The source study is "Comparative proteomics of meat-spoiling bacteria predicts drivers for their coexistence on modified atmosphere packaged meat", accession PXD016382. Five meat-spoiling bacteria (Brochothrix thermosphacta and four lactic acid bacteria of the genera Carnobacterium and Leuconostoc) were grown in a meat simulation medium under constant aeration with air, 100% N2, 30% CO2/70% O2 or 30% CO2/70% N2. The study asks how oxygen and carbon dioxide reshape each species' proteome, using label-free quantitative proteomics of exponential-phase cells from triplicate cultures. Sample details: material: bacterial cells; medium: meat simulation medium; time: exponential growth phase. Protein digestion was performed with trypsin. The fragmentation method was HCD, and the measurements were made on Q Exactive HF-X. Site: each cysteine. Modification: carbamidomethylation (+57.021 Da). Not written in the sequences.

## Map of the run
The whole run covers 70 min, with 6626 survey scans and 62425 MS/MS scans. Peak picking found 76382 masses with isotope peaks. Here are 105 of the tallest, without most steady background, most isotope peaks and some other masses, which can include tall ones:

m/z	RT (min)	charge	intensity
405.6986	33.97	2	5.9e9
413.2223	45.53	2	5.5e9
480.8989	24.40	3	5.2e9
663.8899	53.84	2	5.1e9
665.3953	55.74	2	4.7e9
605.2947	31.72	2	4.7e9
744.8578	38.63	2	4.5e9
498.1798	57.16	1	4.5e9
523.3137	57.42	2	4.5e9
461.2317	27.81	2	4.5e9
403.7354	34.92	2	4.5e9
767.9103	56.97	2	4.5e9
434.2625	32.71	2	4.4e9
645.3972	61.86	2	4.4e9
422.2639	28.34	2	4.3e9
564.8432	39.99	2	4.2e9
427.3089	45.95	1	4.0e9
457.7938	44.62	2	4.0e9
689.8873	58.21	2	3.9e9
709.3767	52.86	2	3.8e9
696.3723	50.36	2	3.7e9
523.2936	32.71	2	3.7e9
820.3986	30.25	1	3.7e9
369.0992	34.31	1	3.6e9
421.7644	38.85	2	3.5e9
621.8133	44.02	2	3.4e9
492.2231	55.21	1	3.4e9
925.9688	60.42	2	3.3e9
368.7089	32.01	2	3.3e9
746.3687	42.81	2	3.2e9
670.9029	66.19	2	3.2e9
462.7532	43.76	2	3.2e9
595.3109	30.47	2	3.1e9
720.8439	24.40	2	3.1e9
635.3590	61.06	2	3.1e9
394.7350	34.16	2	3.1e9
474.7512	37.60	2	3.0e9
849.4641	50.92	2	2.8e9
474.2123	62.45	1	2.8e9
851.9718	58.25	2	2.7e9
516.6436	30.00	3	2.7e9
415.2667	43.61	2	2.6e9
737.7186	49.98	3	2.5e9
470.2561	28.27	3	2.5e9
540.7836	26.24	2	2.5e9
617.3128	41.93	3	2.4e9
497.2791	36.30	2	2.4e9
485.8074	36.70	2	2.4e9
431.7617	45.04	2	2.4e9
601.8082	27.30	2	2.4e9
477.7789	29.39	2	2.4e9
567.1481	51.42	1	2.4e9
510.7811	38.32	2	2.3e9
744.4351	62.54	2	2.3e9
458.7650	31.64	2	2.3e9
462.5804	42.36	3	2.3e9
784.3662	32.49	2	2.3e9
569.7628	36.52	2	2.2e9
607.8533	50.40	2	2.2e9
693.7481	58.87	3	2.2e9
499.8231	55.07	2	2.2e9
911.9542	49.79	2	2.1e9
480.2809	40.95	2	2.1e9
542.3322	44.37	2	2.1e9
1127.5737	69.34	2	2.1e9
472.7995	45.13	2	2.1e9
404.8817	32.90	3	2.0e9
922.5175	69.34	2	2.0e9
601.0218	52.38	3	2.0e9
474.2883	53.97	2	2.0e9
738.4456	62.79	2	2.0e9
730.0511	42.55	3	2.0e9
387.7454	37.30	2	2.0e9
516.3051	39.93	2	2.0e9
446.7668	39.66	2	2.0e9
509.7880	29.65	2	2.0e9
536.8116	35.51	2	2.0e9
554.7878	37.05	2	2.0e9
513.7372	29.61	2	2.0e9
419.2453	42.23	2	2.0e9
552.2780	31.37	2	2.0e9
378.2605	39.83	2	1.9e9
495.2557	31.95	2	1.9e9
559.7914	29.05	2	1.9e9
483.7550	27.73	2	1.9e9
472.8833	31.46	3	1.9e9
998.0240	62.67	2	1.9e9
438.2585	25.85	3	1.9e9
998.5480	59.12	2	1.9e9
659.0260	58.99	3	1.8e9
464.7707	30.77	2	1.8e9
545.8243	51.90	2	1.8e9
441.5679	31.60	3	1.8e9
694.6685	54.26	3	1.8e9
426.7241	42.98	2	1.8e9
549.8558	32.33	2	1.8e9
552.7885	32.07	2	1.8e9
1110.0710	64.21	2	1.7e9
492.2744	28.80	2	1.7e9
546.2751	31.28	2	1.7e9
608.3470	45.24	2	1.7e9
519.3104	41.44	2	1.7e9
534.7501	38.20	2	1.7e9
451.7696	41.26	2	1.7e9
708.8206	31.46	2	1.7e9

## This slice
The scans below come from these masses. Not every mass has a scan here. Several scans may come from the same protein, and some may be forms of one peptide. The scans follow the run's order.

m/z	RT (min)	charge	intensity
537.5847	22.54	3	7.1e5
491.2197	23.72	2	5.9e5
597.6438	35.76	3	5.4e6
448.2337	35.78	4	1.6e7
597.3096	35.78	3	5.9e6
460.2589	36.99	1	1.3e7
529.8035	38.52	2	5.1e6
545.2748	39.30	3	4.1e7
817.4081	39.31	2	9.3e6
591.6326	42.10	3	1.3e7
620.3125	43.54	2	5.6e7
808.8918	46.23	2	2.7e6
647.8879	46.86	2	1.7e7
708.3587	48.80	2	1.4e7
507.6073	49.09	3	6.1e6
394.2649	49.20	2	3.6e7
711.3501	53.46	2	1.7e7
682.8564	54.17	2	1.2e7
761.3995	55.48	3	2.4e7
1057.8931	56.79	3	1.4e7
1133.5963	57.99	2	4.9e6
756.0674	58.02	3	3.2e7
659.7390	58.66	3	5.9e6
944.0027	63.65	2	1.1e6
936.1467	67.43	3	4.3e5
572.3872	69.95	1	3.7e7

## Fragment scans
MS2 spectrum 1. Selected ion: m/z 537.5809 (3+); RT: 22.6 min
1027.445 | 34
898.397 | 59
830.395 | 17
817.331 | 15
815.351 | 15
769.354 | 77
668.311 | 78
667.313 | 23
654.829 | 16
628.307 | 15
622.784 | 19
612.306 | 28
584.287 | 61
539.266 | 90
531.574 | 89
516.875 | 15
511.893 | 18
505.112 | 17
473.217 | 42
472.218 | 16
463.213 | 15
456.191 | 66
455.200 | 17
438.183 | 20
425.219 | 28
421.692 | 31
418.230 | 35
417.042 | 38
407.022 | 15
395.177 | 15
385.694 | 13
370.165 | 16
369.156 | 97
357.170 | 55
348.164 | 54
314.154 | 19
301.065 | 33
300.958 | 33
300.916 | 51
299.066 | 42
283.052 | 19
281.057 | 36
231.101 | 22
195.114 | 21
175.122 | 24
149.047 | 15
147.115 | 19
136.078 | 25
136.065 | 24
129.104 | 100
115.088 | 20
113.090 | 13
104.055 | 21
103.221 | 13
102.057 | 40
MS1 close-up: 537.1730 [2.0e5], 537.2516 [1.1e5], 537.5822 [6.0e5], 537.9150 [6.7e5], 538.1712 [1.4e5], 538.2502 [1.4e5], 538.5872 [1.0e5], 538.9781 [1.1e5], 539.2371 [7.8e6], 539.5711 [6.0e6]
Potential peptides:
#1 RN[Ammonia-loss]DSKEETENSYR (prob. 70%)
Source protein: Transcriptional regulator (RAK27_00985, A0AAW9JUS6), if the peptide is right
Peak labels:
mz,ion
369.156,b3
539.266,y4
531.574,prec-18(3+)
668.311,y5
769.354,y6
456.191,b4
584.287,b5
898.397,y7
357.170,b6(2+)
348.164,b6-18(2+)
102.057,imm. E
1027.445,y8
421.692,b7(2+)
425.219,y3
136.078,imm. Y
175.122,y1
231.101,internal ET
438.183,b4-18
472.218,b8(2+)
463.213,b8-18(2+)

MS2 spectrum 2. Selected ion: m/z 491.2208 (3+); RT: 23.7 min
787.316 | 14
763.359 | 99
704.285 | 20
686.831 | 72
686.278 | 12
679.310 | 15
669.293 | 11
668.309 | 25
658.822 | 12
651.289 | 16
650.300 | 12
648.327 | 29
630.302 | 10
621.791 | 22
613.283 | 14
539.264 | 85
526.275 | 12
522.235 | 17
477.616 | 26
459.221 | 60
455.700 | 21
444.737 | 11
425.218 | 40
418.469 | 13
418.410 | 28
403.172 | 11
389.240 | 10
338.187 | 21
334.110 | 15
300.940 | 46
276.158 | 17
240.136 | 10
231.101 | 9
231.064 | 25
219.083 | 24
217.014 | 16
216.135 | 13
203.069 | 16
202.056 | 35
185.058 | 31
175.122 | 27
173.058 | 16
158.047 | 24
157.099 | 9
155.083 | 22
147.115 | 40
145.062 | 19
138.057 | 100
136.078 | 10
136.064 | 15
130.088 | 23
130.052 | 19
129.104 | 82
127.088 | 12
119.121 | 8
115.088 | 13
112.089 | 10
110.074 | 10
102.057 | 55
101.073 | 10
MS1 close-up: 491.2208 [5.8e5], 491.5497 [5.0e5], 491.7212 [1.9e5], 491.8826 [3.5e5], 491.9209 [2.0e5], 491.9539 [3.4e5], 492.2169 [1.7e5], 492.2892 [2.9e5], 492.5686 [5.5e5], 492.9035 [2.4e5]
Potential peptides:
#1 NDSKEETENSYR (prob. 98%)
Source protein: Transcriptional regulator (RAK27_00985, A0AAW9JUS6)
Peak labels:
mz,ion
539.264,y4
102.057,imm. E
425.218,y3
175.122,y1
668.309,y5
621.791,y10(2+)
338.187,y2
522.235,y4-17
679.310,y11(2+)
787.316,b7-17
613.283,y10-17(2+)
650.300,y5-18
686.278,b6-17
112.089,imm. R-17
136.078,imm. Y

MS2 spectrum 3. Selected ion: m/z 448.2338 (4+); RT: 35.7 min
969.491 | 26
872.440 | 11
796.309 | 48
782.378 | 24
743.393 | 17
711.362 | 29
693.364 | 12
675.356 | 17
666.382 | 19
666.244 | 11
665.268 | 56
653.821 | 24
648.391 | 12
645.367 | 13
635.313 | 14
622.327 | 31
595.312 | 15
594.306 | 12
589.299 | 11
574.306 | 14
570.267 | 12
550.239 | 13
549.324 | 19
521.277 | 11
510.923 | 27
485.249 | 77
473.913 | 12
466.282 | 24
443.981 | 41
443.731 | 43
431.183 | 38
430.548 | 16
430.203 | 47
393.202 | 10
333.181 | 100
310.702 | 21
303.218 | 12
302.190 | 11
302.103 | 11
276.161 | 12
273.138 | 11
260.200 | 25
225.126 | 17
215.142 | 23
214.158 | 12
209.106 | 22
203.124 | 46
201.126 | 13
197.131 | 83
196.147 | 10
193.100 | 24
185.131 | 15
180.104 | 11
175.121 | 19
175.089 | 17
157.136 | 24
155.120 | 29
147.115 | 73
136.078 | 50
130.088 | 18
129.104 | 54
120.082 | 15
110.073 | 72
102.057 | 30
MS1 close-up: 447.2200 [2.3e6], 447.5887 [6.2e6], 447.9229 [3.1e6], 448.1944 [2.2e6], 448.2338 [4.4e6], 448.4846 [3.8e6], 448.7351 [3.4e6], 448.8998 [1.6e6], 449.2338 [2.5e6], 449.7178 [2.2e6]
Potential peptides:
#1 QLELEAHPEGGYYKR (prob. 99%)
Source protein: Cupin domain-containing protein (RAK27_03940, A0AAW9JYM2)
Peak labels:
mz,ion
485.249,y8(2+)
110.073,imm. H
136.078,imm. Y
443.731,prec-18(4+)
443.981,prec-17(4+)
102.057,imm. E
969.491,y8
466.282,y3
653.821,y11(2+)
175.121,y1
743.393,y6
225.126,b2-17
595.312,b5-18
303.218,y2
214.158,a2
473.913,y12(3+)
872.440,y7
589.299,y10(2+)
393.202,y10(3+)

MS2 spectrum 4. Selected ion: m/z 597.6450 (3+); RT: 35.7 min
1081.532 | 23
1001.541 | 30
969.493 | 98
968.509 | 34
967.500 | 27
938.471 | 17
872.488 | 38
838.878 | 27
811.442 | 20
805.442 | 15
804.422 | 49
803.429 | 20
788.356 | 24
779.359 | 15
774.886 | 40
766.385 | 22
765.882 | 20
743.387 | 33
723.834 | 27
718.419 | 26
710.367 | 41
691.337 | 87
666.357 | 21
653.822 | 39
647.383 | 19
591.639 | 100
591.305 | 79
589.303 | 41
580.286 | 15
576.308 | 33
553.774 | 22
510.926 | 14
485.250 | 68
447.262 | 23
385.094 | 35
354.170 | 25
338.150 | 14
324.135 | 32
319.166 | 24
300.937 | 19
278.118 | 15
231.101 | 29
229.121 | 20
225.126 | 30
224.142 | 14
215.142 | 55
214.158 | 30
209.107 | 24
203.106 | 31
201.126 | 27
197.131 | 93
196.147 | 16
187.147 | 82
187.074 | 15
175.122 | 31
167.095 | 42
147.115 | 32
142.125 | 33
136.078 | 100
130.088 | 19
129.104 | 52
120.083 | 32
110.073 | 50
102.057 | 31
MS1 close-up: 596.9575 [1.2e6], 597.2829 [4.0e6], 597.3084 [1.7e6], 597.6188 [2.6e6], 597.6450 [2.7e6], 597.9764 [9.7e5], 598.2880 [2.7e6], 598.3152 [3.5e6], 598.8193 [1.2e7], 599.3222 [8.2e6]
Potential peptides:
#1 QLELEAHPEGGYYKR with an M+1 precursor (prob. 99%)
Source protein: Cupin domain-containing protein (RAK27_03940, A0AAW9JYM2)
Peak labels:
mz,ion
136.078,imm. Y
591.639,prec-17(3+)
969.493,y8
591.305,prec-18(3+)
485.250,y8(2+)
110.073,imm. H
710.367,y12(2+)
589.303,y10(2+)
774.886,y13(2+)
653.822,y11(2+)
743.387,y6
175.122,y1
102.057,imm. E
225.126,b2-17
214.158,a2
354.170,b3-17
766.385,y13-17(2+)
553.774,y9(2+)
666.357,b6-18
765.882,y13-18(2+)
803.429,b7-18
278.118,internal GGY
580.286,y10-18(2+)
224.142,b2-18
338.150,internal EAH

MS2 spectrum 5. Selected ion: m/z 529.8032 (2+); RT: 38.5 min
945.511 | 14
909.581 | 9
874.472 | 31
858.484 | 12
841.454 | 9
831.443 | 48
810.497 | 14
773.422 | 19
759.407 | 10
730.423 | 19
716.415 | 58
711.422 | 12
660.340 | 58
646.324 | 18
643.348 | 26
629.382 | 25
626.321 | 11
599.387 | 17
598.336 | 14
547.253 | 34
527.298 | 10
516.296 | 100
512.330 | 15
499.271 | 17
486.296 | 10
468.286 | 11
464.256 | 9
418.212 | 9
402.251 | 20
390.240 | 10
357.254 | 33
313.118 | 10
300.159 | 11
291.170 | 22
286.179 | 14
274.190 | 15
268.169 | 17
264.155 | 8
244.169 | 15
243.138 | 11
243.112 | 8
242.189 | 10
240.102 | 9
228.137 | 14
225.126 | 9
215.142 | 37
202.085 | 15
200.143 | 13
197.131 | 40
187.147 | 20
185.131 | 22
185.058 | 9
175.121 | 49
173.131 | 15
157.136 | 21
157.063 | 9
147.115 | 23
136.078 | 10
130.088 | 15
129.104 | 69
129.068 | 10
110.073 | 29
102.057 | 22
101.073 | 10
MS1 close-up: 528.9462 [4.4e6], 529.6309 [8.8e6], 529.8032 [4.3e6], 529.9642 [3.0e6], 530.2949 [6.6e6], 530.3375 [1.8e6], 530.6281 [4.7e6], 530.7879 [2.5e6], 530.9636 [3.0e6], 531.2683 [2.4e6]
Potential peptides:
#1 IATIIEENR (prob. 99%)
Source protein: DeoR/GlpR family DNA-binding transcription regulator (RAK27_07155, A0AAW9JT41)
Peak labels:
mz,ion
660.340,y5
175.121,y1
547.253,y4
874.472,y7
185.131,b2
102.057,imm. E
157.136,a2
773.422,y6
268.169,b3-18
286.179,b3
945.511,y8
464.256,y8-18(2+)
418.212,y3
Likely co-fragmented peptide: SNQMIEPIK [z=2] - y1 147.115, b2 202.085, y3 357.254, y4 486.296, y5 599.387, y6 730.423, y7 858.484

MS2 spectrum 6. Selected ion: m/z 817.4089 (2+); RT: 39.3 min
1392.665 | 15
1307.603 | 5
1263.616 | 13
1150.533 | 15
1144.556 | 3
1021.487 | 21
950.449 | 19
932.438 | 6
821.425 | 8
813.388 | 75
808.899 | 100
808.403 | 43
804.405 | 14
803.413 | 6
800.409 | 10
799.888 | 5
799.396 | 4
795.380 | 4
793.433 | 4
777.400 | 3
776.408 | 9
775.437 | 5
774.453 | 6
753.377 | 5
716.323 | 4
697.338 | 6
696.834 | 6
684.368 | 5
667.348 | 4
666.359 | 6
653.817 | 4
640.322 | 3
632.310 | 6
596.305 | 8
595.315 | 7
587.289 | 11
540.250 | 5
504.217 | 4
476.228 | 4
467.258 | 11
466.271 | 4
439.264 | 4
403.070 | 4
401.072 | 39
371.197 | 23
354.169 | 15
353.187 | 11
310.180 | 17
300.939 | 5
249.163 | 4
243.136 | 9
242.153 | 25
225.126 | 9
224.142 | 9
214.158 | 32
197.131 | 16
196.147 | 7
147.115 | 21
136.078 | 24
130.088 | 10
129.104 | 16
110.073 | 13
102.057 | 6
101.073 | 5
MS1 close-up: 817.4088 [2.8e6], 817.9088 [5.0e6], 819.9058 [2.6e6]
Compared with scan 3, the neutral mass is about 156.10 Da lighter. Moved by the same mass: that scan's y2 to 147.115 (y1 here), y3 to 310.180 (y2 here), y6 to 587.289 (y5 here), y8 to 813.388 (y7 here).
Potential peptides:
#1 QLELEAHPEGGYYK (prob. 99%)
Source protein: Cupin domain-containing protein (RAK27_03940, A0AAW9JYM2)
Peak labels:
mz,ion
808.899,prec-17(2+)
813.388,y7
808.403,prec-18(2+)
214.158,a2
242.153,b2
136.078,imm. Y
371.197,b3
1021.487,y9
147.115,y1
950.449,y8
310.180,y2
129.104,y1-18
1150.533,y10
354.169,b3-17
1392.665,y12
804.405,b7-17
1263.616,y11
110.073,imm. H
353.187,b3-18
587.289,y5
467.258,b4-17
130.088,y1-17
224.142,b2-18
243.136,internal LE
225.126,b2-17
596.305,b5-17
821.425,b7
595.315,b5-18
697.338,y12(2+)+i
666.359,b6-18
696.834,y12(2+)
102.057,imm. E
932.438,y8-18
632.310,y11(2+)
803.413,b7-18
753.377,y13(2+)
684.368,b6
101.073,a1
1307.603,b12-17
466.271,b4-18
653.817,b12-18(2+)
795.380,y7-18
793.433,a7
504.217,internal PEGGY

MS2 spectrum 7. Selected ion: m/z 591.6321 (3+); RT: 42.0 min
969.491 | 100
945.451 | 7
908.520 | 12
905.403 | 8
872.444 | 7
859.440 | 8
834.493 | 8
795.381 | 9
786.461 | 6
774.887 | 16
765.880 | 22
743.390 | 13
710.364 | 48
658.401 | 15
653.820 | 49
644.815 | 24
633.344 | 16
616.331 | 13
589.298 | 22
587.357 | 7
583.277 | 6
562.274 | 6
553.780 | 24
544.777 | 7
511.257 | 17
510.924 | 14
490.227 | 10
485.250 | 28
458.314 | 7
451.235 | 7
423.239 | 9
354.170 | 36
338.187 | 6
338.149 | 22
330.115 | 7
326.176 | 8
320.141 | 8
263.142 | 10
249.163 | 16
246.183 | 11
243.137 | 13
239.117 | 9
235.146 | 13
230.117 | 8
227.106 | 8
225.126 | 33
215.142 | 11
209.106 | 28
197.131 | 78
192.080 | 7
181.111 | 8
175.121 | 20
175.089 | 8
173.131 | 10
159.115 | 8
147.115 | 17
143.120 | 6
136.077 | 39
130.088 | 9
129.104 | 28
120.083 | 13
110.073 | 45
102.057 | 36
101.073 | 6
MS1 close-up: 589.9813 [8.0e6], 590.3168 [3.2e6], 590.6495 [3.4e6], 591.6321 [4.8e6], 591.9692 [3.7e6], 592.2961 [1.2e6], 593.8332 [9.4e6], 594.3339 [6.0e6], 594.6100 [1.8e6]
Compared with scan 3, the neutral mass is about 17.03 Da lighter. Shared peaks include that scan's y1, y6, y7, y8, y8(2+), y10(2+) and y11(2+).
Potential peptides:
#1 [Gln->pyro-Glu]-QLELEAHPEGGYYKR (prob. 99%)
Source protein: Cupin domain-containing protein (RAK27_03940, A0AAW9JYM2)
Peak labels:
mz,ion
969.491,y8
197.131,a2
653.820,y11(2+)
710.364,y12(2+)
110.073,imm. H
136.077,imm. Y
102.057,imm. E
354.170,b3
225.126,b2
485.250,y8(2+)
209.106,internal AH
644.815,y11-18(2+)
553.780,y9(2+)
589.298,y10(2+)
338.149,internal EAH
765.880,y13-18(2+)
175.121,y1
774.887,y13(2+)
743.390,y6
243.137,internal LE
215.142,internal LE-28
181.111,internal AH-28
320.141,internal EAH-18
326.176,a3
227.106,internal PE
451.235,b8(2+)
872.444,y7
544.777,y9-18(2+)
101.073,imm. Q

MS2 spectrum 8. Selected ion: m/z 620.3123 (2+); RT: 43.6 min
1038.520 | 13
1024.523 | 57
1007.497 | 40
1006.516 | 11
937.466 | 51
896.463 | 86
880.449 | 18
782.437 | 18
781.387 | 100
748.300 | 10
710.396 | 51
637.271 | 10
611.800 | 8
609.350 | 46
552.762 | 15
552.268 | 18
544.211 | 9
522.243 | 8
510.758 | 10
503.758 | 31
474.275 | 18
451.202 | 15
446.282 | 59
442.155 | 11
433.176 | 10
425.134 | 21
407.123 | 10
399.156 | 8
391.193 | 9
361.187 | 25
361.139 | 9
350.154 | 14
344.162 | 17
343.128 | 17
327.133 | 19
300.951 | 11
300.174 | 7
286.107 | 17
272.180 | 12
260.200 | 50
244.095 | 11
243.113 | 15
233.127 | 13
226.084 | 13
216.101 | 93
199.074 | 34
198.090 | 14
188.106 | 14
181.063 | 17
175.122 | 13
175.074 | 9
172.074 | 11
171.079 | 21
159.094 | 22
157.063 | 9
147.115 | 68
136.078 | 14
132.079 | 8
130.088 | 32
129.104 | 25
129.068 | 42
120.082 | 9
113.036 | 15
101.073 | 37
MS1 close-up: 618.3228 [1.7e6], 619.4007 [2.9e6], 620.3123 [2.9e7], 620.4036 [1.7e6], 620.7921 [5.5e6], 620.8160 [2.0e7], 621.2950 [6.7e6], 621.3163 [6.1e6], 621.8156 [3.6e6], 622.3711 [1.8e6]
Potential peptides:
#1 TNQDATYWIK (prob. 99%)
Source protein: Cupin domain-containing protein (RAK27_03940, A0AAW9JYM2)
Peak labels:
mz,ion
216.101,b2
896.463,y7
147.115,y1
446.282,y3
1024.523,y8
710.396,y5
260.200,y2
609.350,y4
1007.497,y8-17
101.073,imm. Q
199.074,b2-17
130.088,y1-17
503.758,y8-18(2+)
129.104,y1-18
159.094,imm. W
327.133,b3-17
344.162,b3
451.202,internal TYW
243.113,internal NQ
188.106,a2
198.090,b2-18
350.154,internal YW
136.078,imm. Y
272.180,internal WI-28
244.095,internal QD
1006.516,y8-18
611.800,prec-17(2+)
522.243,internal ATYW
300.174,internal WI
Likely co-fragmented peptide: DSTGVCFIGER [z=2] - y1 175.122, b4 361.139, y3 361.187, y4 474.275, y7 880.449, y8 937.466, y9 1038.520

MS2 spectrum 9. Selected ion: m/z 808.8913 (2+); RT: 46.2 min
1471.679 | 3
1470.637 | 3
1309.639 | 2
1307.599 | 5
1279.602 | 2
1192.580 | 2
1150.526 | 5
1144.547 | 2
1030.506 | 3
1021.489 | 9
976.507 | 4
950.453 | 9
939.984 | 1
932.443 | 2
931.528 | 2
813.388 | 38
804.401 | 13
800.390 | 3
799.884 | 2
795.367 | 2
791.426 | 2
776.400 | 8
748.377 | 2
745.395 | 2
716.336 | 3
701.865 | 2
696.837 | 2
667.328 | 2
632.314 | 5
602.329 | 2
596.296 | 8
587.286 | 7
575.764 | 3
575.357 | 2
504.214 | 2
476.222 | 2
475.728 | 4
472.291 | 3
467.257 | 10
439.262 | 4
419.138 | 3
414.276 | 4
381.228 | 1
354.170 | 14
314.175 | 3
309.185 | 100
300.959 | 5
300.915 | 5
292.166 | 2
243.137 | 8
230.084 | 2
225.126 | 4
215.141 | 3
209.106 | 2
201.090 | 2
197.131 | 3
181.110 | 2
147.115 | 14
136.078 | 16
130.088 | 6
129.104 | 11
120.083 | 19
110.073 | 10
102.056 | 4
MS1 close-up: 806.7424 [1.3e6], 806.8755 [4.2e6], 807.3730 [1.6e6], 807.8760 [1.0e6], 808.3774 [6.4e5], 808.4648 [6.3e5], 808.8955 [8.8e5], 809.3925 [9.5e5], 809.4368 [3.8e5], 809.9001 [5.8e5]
Relative to scan 6, the neutral mass is about 17.04 Da lighter. The peaks in common include scan 6's y1, y5, y7, y8, y9, y10, y11(2+) and y12(2+). Shifted by that mass: scan 6's b3 to 354.170, b6 to 667.328, b7 to 804.401.
Potential peptides:
#1 [Gln->pyro-Glu]-QLELEAHPEGGYYK (prob. 99%)
Source protein: Cupin domain-containing protein (RAK27_03940, A0AAW9JYM2)
Peak labels:
mz,ion
813.388,y7
136.078,imm. Y
147.115,y1
354.170,b3
804.401,b7
129.104,y1-18
467.257,b4
110.073,imm. H
950.453,y8
1021.489,y9
596.296,b5
243.137,internal LE
776.400,a7
587.286,y5
130.088,y1-17
1307.599,b12
632.314,y11(2+)
1150.526,y10
439.262,a4
225.126,b2
102.056,imm. E
475.728,y8(2+)
314.175,internal LEA
1030.506,b9
575.764,y10(2+)
800.390,prec-17(2+)
197.131,a2
716.336,y6
215.141,internal LE-28
667.328,b6
932.443,y8-18
201.090,internal EA
1144.547,b11
209.106,internal AH
799.884,prec-18(2+)
504.214,internal PEGGY
795.367,y7-18
181.110,internal AH-28
696.837,y12(2+)

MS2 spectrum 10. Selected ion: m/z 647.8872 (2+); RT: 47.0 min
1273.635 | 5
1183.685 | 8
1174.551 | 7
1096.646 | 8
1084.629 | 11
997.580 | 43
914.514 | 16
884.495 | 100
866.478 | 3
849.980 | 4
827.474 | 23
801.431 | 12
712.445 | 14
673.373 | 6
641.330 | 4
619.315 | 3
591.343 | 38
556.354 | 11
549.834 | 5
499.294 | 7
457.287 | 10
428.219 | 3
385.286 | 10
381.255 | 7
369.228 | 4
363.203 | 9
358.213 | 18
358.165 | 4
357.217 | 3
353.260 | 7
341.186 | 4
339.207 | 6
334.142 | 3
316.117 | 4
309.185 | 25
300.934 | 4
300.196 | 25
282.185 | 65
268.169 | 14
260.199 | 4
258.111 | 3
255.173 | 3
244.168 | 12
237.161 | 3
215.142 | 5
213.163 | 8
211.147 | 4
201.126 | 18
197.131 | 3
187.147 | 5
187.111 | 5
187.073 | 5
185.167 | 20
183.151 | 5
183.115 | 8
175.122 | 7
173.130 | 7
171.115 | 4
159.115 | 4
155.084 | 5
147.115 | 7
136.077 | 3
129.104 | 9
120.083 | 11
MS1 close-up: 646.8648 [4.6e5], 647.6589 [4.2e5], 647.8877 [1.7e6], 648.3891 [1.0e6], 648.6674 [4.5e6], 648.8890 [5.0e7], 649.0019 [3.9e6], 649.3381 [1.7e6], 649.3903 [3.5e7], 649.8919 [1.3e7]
Potential peptides:
#1 LPGIIQQQIER (prob. 99%)
Source protein: Transcriptional regulator (RAK27_00985, A0AAW9JUS6)
Peak labels:
mz,ion
591.343,y10(2+)
914.514,y7
268.169,b3
801.431,y6
1084.629,y9
175.122,y1
353.260,a4
381.255,b4
673.373,y5
183.151,a2
211.147,b2

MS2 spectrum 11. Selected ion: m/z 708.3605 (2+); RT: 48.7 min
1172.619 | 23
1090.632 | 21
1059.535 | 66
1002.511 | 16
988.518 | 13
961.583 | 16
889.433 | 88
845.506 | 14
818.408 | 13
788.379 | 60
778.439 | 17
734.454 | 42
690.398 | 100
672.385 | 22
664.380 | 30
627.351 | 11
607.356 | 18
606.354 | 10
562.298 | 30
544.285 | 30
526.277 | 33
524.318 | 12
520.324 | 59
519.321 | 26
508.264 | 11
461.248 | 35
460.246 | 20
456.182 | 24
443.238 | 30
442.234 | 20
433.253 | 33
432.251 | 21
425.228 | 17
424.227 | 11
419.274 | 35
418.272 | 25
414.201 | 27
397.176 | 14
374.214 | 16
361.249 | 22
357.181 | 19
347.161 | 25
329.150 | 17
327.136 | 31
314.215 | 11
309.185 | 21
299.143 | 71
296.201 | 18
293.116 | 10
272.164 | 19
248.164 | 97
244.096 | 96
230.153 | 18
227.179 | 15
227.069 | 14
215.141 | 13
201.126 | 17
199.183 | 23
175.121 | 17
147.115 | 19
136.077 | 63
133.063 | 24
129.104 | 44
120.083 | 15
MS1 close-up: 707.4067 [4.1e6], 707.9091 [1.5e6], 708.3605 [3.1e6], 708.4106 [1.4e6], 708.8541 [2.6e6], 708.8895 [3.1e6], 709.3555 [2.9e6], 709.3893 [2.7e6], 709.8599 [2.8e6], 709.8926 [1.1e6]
Potential peptides:
#1 DQLGITPQSWDR (prob. 99%)
Source protein: Transcriptional regulator (RAK27_00985, A0AAW9JUS6)
Peak labels:
mz,ion
244.096,b2
889.433,y7
1059.535,y9
788.379,y6
414.201,b4
1172.619,y10
272.164,internal GIT
357.181,b3
175.121,y1
1002.511,y8
397.176,b4-17
227.069,b2-17

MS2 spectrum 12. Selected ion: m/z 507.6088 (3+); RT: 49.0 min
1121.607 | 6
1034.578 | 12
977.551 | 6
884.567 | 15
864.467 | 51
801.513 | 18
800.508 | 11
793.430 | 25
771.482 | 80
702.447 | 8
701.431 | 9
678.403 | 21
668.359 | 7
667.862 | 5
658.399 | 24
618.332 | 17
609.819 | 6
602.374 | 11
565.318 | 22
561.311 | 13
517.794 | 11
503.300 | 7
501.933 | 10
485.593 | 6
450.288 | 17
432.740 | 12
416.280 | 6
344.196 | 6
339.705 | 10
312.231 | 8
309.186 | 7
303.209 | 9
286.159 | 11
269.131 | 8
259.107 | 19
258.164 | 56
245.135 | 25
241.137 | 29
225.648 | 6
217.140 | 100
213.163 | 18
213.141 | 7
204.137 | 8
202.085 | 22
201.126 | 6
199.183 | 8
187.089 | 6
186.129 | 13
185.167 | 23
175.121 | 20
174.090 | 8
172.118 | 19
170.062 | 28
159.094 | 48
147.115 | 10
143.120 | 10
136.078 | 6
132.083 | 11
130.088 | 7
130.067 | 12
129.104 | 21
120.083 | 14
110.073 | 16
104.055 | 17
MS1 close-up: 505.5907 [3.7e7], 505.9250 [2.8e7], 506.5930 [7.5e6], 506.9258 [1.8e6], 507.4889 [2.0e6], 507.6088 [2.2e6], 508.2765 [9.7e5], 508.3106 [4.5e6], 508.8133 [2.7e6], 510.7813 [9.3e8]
Potential peptides:
#1 WVNSGIADLDFKR (prob. 99%)
Source protein: Transcriptional regulator (RAK27_00985, A0AAW9JUS6)
Peak labels:
mz,ion
258.164,a2
864.467,y7
159.094,imm. W
793.430,y6
565.318,y4
678.403,y5
175.121,y1
259.107,internal NSG
450.288,y3
618.332,y11(2+)
120.083,imm. F
561.311,y10(2+)
1034.578,y9
432.740,y7(2+)
286.159,b2
517.794,y9(2+)
339.705,y5(2+)
501.933,prec-17(3+)
668.359,y12(2+)+i
609.819,y11-17(2+)
1121.607,y10
225.648,y3(2+)
977.551,y8
667.862,y12(2+)
Likely co-fragmented peptide: MILNQLGVK [z=2] - y1 147.115, b2 245.135, y3 303.209, y6 658.399, y7 771.482, y8 884.567

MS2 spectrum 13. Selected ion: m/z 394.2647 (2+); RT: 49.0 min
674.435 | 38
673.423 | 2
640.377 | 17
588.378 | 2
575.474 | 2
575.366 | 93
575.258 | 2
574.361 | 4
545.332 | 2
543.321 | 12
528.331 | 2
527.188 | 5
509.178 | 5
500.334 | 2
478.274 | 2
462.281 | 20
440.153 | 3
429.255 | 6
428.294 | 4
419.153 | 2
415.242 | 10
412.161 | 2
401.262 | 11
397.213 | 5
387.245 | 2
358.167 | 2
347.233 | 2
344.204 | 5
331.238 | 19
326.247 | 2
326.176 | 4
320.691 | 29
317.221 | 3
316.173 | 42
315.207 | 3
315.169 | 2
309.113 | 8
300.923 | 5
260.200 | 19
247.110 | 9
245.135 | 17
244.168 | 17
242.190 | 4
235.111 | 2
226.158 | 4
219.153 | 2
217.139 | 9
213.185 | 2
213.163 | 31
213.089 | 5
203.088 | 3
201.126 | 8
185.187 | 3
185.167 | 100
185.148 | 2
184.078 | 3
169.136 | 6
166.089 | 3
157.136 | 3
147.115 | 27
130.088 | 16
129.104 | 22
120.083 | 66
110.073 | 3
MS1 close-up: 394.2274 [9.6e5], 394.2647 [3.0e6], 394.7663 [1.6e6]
Potential peptides:
#1 IVLMAIK (prob. 99%)
Source protein: Transcriptional regulator (RAK27_00985, A0AAW9JUS6)
Peak labels:
mz,ion
185.167,a2
575.366,y5
316.173,internal LMA
674.435,y6
213.163,b2
147.115,y1
129.104,y1-18
462.281,y4
331.238,y3
260.200,y2
245.135,internal LM
130.088,y1-17
415.242,internal VLMA
217.139,internal LM-28
344.204,internal VLM
242.190,y2-18
203.088,internal MA
326.247,b3
528.331,b5
500.334,a5

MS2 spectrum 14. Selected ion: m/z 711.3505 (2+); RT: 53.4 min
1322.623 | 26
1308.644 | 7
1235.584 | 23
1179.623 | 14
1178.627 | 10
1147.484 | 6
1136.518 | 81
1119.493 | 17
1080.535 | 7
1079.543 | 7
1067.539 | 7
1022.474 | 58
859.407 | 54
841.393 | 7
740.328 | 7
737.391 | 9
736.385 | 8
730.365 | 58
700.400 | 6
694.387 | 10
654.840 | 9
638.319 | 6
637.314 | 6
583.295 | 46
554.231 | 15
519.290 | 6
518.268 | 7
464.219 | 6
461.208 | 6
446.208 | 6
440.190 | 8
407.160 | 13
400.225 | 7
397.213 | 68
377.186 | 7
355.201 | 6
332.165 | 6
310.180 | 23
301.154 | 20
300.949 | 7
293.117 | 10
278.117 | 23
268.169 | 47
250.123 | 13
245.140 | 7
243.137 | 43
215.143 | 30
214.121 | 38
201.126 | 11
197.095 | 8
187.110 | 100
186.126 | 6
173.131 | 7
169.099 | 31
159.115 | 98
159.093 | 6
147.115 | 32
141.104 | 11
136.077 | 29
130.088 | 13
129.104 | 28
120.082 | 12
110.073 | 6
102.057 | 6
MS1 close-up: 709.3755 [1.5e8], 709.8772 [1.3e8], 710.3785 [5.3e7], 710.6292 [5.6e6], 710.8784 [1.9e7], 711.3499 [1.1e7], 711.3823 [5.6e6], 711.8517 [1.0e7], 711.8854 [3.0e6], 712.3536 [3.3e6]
Potential peptides:
#1 VSVNYEFWSYK (prob. 99%)
Source protein: Transcriptional regulator (RAK27_00985, A0AAW9JUS6)
Peak labels:
mz,ion
187.110,b2
159.115,a2
1136.518,y8
397.213,y3
1022.474,y7
730.365,y5
859.407,y6
268.169,b3-18
583.295,y4
214.121,internal VN
147.115,y1
169.099,b2-18
136.077,imm. Y
129.104,y1-18
1322.623,y10
310.180,y2
278.117,internal NY
1235.584,y9
301.154,internal SVN
1119.493,y8-17
554.231,internal NYEF
130.088,y1-17
407.160,internal NYE
250.123,internal NY-28
120.082,imm. F
293.117,internal YE
440.190,internal YEF
377.186,internal VNY
841.393,y6-18
400.225,b4
102.057,imm. E
186.126,internal VN-28
464.219,internal SVNY
159.093,imm. W

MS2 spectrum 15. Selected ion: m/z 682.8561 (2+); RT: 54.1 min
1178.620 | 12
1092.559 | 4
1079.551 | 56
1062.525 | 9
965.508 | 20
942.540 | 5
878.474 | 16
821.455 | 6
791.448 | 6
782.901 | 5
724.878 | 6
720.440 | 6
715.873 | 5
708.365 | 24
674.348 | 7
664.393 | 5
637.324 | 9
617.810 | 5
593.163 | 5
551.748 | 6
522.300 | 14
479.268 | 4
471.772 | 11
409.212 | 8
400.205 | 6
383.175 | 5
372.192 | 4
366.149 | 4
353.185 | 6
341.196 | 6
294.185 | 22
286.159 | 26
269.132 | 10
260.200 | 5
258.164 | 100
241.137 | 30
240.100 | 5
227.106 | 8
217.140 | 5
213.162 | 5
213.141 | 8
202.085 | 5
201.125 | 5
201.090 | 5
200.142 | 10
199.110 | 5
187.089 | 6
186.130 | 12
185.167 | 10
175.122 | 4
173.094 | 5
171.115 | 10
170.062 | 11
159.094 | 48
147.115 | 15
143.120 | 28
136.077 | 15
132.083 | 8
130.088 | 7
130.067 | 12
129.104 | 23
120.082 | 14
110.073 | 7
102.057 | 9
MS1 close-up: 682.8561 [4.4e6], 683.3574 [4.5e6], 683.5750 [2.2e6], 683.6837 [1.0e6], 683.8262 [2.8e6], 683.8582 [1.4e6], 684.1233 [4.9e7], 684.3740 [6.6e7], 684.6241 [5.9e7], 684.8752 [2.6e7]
Compared with scan 12, the neutral mass is about 156.11 Da lighter. The peaks in common include scan 12's b2. Moved by the same mass: scan 12's y3 to 294.185 (y2 here), y4 to 409.212 (y3 here), y5 to 522.300 (y4 here), y6 to 637.324 (y5 here), y7 to 708.365 (y6 here).
Potential peptides:
#1 WVNSGIADLDFK (prob. 99%)
Source protein: Transcriptional regulator (RAK27_00985, A0AAW9JUS6)
Peak labels:
mz,ion
258.164,a2
1079.551,y10
159.094,imm. W
143.120,internal GI-28
286.159,b2
708.365,y6
129.104,y1-18
294.185,y2
965.508,y9
878.474,y8
147.115,y1
120.082,imm. F
522.300,y4
1178.620,y11
171.115,internal GI
1062.525,y10-17
637.324,y5
409.212,y3
130.088,y1-17
674.348,prec-17(2+)
821.455,y7
400.205,b3
202.085,internal NS
383.175,b3-17
372.192,internal NSGI

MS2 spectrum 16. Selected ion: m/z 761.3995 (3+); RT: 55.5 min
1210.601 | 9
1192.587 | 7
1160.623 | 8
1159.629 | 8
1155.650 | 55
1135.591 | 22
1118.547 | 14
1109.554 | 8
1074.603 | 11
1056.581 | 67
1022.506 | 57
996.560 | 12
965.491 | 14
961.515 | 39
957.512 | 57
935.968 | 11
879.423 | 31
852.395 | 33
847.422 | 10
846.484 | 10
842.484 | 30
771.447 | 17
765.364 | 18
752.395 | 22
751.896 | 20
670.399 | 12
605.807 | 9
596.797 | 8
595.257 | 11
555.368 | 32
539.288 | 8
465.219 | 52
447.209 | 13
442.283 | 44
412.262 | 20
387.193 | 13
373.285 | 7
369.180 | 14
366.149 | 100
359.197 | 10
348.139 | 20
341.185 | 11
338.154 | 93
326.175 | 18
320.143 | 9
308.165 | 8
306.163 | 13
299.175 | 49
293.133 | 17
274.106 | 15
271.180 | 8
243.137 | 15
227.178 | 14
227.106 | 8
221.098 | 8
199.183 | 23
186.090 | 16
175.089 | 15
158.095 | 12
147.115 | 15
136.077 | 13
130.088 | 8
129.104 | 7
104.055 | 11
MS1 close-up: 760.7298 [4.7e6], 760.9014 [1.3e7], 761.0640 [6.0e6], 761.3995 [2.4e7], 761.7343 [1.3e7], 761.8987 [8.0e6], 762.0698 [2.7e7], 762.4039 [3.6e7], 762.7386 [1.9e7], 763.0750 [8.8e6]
Potential peptides:
#1 NALILPEVAENPVSEFQHM[Oxidation]K (prob. 90%)
Source protein: Transcriptional regulator (RAK27_00985, A0AAW9JUS6)
Peak labels:
mz,ion
299.175,b3
879.423,y15(2+)
412.262,b4
186.090,b2
147.115,y1
1118.547,y9
158.095,a2
104.055,imm. M
935.968,y16(2+)
847.422,y15-64(2+)
271.180,a3
130.088,y1-17
129.104,y1-18
Likely co-fragmented peptide: ESGLLGLSGISSDMR [z=2] - b3 274.106, y2 306.163, b4 387.193, y5 595.257, y7 765.364, y8 852.395, y9 965.491, y10 1022.506, y11 1135.591

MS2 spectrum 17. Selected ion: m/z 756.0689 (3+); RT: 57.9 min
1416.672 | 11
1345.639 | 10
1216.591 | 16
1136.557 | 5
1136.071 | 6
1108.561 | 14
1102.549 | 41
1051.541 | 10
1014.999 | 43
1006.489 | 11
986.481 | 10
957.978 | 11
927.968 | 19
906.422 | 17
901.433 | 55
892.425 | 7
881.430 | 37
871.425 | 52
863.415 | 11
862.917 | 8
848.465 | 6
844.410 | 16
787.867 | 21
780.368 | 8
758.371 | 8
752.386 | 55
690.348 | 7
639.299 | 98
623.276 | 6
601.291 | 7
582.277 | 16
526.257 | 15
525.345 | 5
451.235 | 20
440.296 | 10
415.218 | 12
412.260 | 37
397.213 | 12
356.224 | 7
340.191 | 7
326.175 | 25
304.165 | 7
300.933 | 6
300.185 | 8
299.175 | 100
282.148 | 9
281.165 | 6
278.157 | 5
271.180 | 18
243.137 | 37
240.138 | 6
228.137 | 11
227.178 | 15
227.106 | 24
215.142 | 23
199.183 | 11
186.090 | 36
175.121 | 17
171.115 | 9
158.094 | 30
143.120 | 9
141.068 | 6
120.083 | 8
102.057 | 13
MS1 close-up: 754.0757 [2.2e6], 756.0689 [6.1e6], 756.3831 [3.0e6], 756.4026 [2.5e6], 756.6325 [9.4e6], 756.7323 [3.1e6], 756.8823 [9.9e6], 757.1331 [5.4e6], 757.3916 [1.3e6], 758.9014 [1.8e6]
Compared with scan 16, this peptide measures about 15.99 Da lighter. Recurring here: scan 16's b2, b3 and b4. Shifted by that mass, divided by the ion's charge: that scan's y9 to 1102.549, y15(2+) to 871.425, y16(2+) to 927.968.
Potential peptides:
#1 NALILPEVAENPVSEFQHMK (prob. 99%)
Source protein: Transcriptional regulator (RAK27_00985, A0AAW9JUS6)
Peak labels:
mz,ion
299.175,b3
871.425,y15(2+)
1102.549,y9
412.260,b4
186.090,b2
158.094,a2
326.175,internal PEV
927.968,y16(2+)
271.180,a3
906.422,y7
1216.591,y10
526.257,internal PEVAE
102.057,imm. E
397.213,internal PEVA
415.218,y3
863.415,y15-17(2+)+i
1416.672,y12
1345.639,y11
1051.541,b19-18(2+)
282.148,b3-17
120.083,imm. F
758.371,y13(2+)
862.917,y15-17(2+)
340.191,internal LPE
690.348,y5
281.165,b3-18
525.345,b5
278.157,y2

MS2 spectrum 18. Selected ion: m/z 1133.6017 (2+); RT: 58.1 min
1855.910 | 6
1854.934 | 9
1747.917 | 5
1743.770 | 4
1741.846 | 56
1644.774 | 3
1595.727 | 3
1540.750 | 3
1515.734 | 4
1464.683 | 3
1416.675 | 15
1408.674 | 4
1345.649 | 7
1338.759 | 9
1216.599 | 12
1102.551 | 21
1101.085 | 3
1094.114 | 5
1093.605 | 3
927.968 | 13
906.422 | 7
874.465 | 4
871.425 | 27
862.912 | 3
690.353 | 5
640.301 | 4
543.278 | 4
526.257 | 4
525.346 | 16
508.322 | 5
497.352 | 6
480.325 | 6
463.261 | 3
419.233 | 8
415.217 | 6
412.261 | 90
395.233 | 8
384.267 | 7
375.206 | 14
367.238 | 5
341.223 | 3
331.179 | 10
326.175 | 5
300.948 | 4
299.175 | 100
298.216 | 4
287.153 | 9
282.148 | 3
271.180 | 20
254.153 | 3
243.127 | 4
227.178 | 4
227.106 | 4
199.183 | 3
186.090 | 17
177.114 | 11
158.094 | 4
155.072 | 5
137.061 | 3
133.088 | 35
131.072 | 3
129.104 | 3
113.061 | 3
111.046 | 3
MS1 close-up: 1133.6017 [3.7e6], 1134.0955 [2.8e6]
The same neutral mass as scan 17, in a different charge state and at about the same time. Recurring here: scan 17's y5, y7, y9, y10, y11, y12, y15(2+) and y16(2+).
Potential peptides:
#1 NALILPEVAENPVSEFQHMK (prob. 99%)
Source protein: Transcriptional regulator (RAK27_00985, A0AAW9JUS6)
Peak labels:
mz,ion
299.175,b3
412.261,b4
1741.846,y15
871.425,y15(2+)
1102.551,y9
271.180,a3
186.090,b2
525.346,b5
1416.675,y12
927.968,y16(2+)
1216.599,y10
1854.934,y16
395.233,b4-17
906.422,y7
384.267,a4
1345.649,y11
415.217,y3
497.352,a5
690.353,y5
508.322,b5-17
326.175,internal PEV
227.178,internal LI
640.301,internal PEVAEN
227.106,internal PE
158.094,a2
1515.734,y13
298.216,internal ALI
543.278,y4
526.257,y4-17
199.183,internal LI-28
862.912,y15-17(2+)
282.148,b3-17
129.104,y1-18

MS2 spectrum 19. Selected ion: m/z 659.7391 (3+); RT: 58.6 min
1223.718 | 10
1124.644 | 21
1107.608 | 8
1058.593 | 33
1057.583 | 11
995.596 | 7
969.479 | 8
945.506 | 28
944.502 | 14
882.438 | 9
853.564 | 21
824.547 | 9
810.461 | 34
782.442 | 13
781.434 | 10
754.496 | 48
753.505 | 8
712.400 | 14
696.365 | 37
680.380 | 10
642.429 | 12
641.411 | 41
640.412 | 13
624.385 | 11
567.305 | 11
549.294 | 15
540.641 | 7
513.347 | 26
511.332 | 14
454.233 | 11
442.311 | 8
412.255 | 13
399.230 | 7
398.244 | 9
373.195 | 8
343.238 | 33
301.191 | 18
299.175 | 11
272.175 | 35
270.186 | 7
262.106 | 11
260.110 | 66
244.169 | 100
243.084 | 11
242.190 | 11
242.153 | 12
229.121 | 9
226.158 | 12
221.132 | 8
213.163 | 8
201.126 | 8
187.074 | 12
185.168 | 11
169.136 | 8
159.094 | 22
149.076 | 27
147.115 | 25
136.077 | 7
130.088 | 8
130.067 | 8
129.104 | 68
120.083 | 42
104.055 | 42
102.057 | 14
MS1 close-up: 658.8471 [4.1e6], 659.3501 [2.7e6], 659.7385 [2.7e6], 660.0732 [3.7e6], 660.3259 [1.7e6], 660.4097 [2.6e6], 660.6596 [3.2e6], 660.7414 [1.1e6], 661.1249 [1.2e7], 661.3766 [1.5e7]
Potential peptides:
#1 IKLGLDLANGEVLQAVVPK (prob. 99%)
Source protein: Cupin domain-containing protein (RAK27_03940, A0AAW9JYM2)
Peak labels:
mz,ion
244.169,y2
129.104,y1-18
754.496,y7
641.411,y6
343.238,y3
513.347,y5
147.115,y1
1124.644,b11
853.564,y8
102.057,imm. E
640.412,b6
226.158,y2-18
624.385,y6-17
299.175,internal LAN
242.190,b2
1223.718,b12
398.244,internal QAVV
169.136,b3-18(2+)
130.088,y1-17
753.505,b7
442.311,y4
995.596,b10
399.230,internal LGLD
270.186,internal AVV
Likely co-fragmented peptide: MQIYTLCFLK [z=2] - b2 260.110, b3 373.195, y4 567.305, y6 781.434, y7 944.502

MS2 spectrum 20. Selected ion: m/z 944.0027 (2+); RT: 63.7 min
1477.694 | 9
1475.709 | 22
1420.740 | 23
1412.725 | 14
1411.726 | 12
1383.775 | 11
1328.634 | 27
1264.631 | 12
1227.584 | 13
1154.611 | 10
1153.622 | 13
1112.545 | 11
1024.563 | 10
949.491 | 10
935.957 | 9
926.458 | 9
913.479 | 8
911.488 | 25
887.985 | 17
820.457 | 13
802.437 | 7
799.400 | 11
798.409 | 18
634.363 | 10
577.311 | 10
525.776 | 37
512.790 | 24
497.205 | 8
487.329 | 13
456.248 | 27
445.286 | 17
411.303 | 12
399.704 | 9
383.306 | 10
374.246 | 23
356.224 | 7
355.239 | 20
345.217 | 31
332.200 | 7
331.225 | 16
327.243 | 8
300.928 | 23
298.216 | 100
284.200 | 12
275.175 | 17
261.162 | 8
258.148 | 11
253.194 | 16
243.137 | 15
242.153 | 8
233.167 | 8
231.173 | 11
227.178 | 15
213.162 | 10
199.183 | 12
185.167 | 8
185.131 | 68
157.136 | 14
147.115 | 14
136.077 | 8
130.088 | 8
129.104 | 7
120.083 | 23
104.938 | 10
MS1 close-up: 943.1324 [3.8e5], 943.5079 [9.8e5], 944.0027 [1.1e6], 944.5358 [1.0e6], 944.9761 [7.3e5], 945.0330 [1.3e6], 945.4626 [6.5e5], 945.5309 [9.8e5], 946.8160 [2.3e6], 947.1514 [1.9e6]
Potential peptides:
#1 IALLFTDYEWM[Oxidation]LVQK with an M+1 precursor (prob. 95%)
Source protein: Transcriptional regulator (RAK27_00985, A0AAW9JUS6)
Peak labels:
mz,ion
298.216,b3
185.131,b2
1328.634,y10
120.083,imm. F
374.246,y3
1475.709,y11
445.286,internal ALLF
275.175,y2
147.115,y1
157.136,a2
820.457,y6
487.329,y4
1227.584,y9
411.303,b4
1264.631,y10-64
1112.545,y8
258.148,y2-17
383.306,a4
634.363,y5
949.491,y7
136.077,imm. Y
130.088,y1-17
129.104,y1-18

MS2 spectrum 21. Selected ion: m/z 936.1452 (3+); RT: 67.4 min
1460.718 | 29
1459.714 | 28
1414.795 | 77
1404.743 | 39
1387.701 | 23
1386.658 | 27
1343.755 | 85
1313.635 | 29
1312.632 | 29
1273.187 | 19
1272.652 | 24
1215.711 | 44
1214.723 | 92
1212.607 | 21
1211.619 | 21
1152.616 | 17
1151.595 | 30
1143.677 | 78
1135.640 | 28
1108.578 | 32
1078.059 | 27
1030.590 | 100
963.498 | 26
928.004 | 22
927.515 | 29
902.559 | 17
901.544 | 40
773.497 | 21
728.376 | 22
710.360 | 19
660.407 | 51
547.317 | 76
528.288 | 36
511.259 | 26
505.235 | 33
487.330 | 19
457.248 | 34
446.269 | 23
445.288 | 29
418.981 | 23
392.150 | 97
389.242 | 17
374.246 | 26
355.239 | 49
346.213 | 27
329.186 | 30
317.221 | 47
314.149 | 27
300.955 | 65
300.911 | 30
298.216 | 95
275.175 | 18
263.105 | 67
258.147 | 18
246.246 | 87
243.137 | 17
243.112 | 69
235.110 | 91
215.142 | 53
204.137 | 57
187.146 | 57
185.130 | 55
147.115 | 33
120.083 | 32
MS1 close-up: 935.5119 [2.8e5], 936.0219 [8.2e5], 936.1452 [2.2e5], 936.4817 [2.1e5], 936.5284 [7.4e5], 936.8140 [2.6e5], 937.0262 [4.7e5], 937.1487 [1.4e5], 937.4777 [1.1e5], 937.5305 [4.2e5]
Potential peptides:
#1 DFELFTQAELLLDYPN[Deamidated]HQEIIEK (prob. 70%)
#2 DFELFTQAELLLDYPNHQ[Deamidated]EIIEK (prob. 15%)
Source protein: Cupin domain-containing protein (RAK27_03940, A0AAW9JYM2)
Peak labels, taking the likeliest candidate:
mz,ion
392.150,b3
235.110,a2
263.105,b2
147.115,y1
505.235,b4
1108.578,y9
120.083,imm. F
1151.595,y19(2+)
1078.059,y18(2+)
1386.658,y11
963.498,y16(2+)
1272.652,y21(2+)
928.004,y15(2+)
258.147,y2-18
389.242,y3

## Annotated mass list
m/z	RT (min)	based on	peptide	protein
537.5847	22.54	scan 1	RN[Ammonia-loss]DSKEETENSYR (uncertain)	Transcriptional regulator (A0AAW9JUS6), if the peptide is right
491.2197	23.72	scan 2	NDSKEETENSYR	Transcriptional regulator (A0AAW9JUS6)
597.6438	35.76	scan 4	QLELEAHPEGGYYKR with an M+1 precursor	Cupin domain-containing protein (A0AAW9JYM2)
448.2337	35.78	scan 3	QLELEAHPEGGYYKR	Cupin domain-containing protein (A0AAW9JYM2)
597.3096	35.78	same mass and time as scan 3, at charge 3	QLELEAHPEGGYYKR	Cupin domain-containing protein (A0AAW9JYM2)
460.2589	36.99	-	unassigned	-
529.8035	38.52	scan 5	IATIIEENR	DeoR/GlpR family DNA-binding transcription regulator (A0AAW9JT41)
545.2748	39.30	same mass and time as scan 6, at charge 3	QLELEAHPEGGYYK	Cupin domain-containing protein (A0AAW9JYM2)
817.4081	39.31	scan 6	QLELEAHPEGGYYK	Cupin domain-containing protein (A0AAW9JYM2)
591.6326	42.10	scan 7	[Gln->pyro-Glu]-QLELEAHPEGGYYKR	Cupin domain-containing protein (A0AAW9JYM2)
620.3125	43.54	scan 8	TNQDATYWIK	Cupin domain-containing protein (A0AAW9JYM2)
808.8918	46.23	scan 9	[Gln->pyro-Glu]-QLELEAHPEGGYYK	Cupin domain-containing protein (A0AAW9JYM2)
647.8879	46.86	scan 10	LPGIIQQQIER	Transcriptional regulator (A0AAW9JUS6)
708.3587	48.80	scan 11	DQLGITPQSWDR	Transcriptional regulator (A0AAW9JUS6)
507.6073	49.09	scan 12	WVNSGIADLDFKR	Transcriptional regulator (A0AAW9JUS6)
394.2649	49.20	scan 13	IVLMAIK	Transcriptional regulator (A0AAW9JUS6)
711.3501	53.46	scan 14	VSVNYEFWSYK	Transcriptional regulator (A0AAW9JUS6)
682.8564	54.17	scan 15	WVNSGIADLDFK	Transcriptional regulator (A0AAW9JUS6)
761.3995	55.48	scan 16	NALILPEVAENPVSEFQHM[Oxidation]K	Transcriptional regulator (A0AAW9JUS6)
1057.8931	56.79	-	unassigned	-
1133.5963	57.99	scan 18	NALILPEVAENPVSEFQHMK	Transcriptional regulator (A0AAW9JUS6)
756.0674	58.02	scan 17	NALILPEVAENPVSEFQHMK	Transcriptional regulator (A0AAW9JUS6)
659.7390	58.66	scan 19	IKLGLDLANGEVLQAVVPK	Cupin domain-containing protein (A0AAW9JYM2)
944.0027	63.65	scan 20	IALLFTDYEWM[Oxidation]LVQK with an M+1 precursor	Transcriptional regulator (A0AAW9JUS6)
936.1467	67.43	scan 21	DFELFTQAELLLDYPN[Deamidated]HQEIIEK (site uncertain)	Cupin domain-containing protein (A0AAW9JYM2)
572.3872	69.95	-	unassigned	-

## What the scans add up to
- Scans 2, 10, 11, 12, 13, 14, 15, 16, 17, 18 and 20: 9 peptides of Transcriptional regulator (RAK27_00985, A0AAW9JUS6). These scans cover residues 8-14, 26-37, 53-67, 71-90, 97-121, 130-140 and 147-157 of its 179 residues. Scan 1 may belong here too.
- Scans 3, 4, 6, 7, 8, 9, 19 and 21: 5 peptides of Cupin domain-containing protein (RAK27_03940, A0AAW9JYM2). These scans cover residues 2-26, 91-109 and 138-160 of its 169 residues.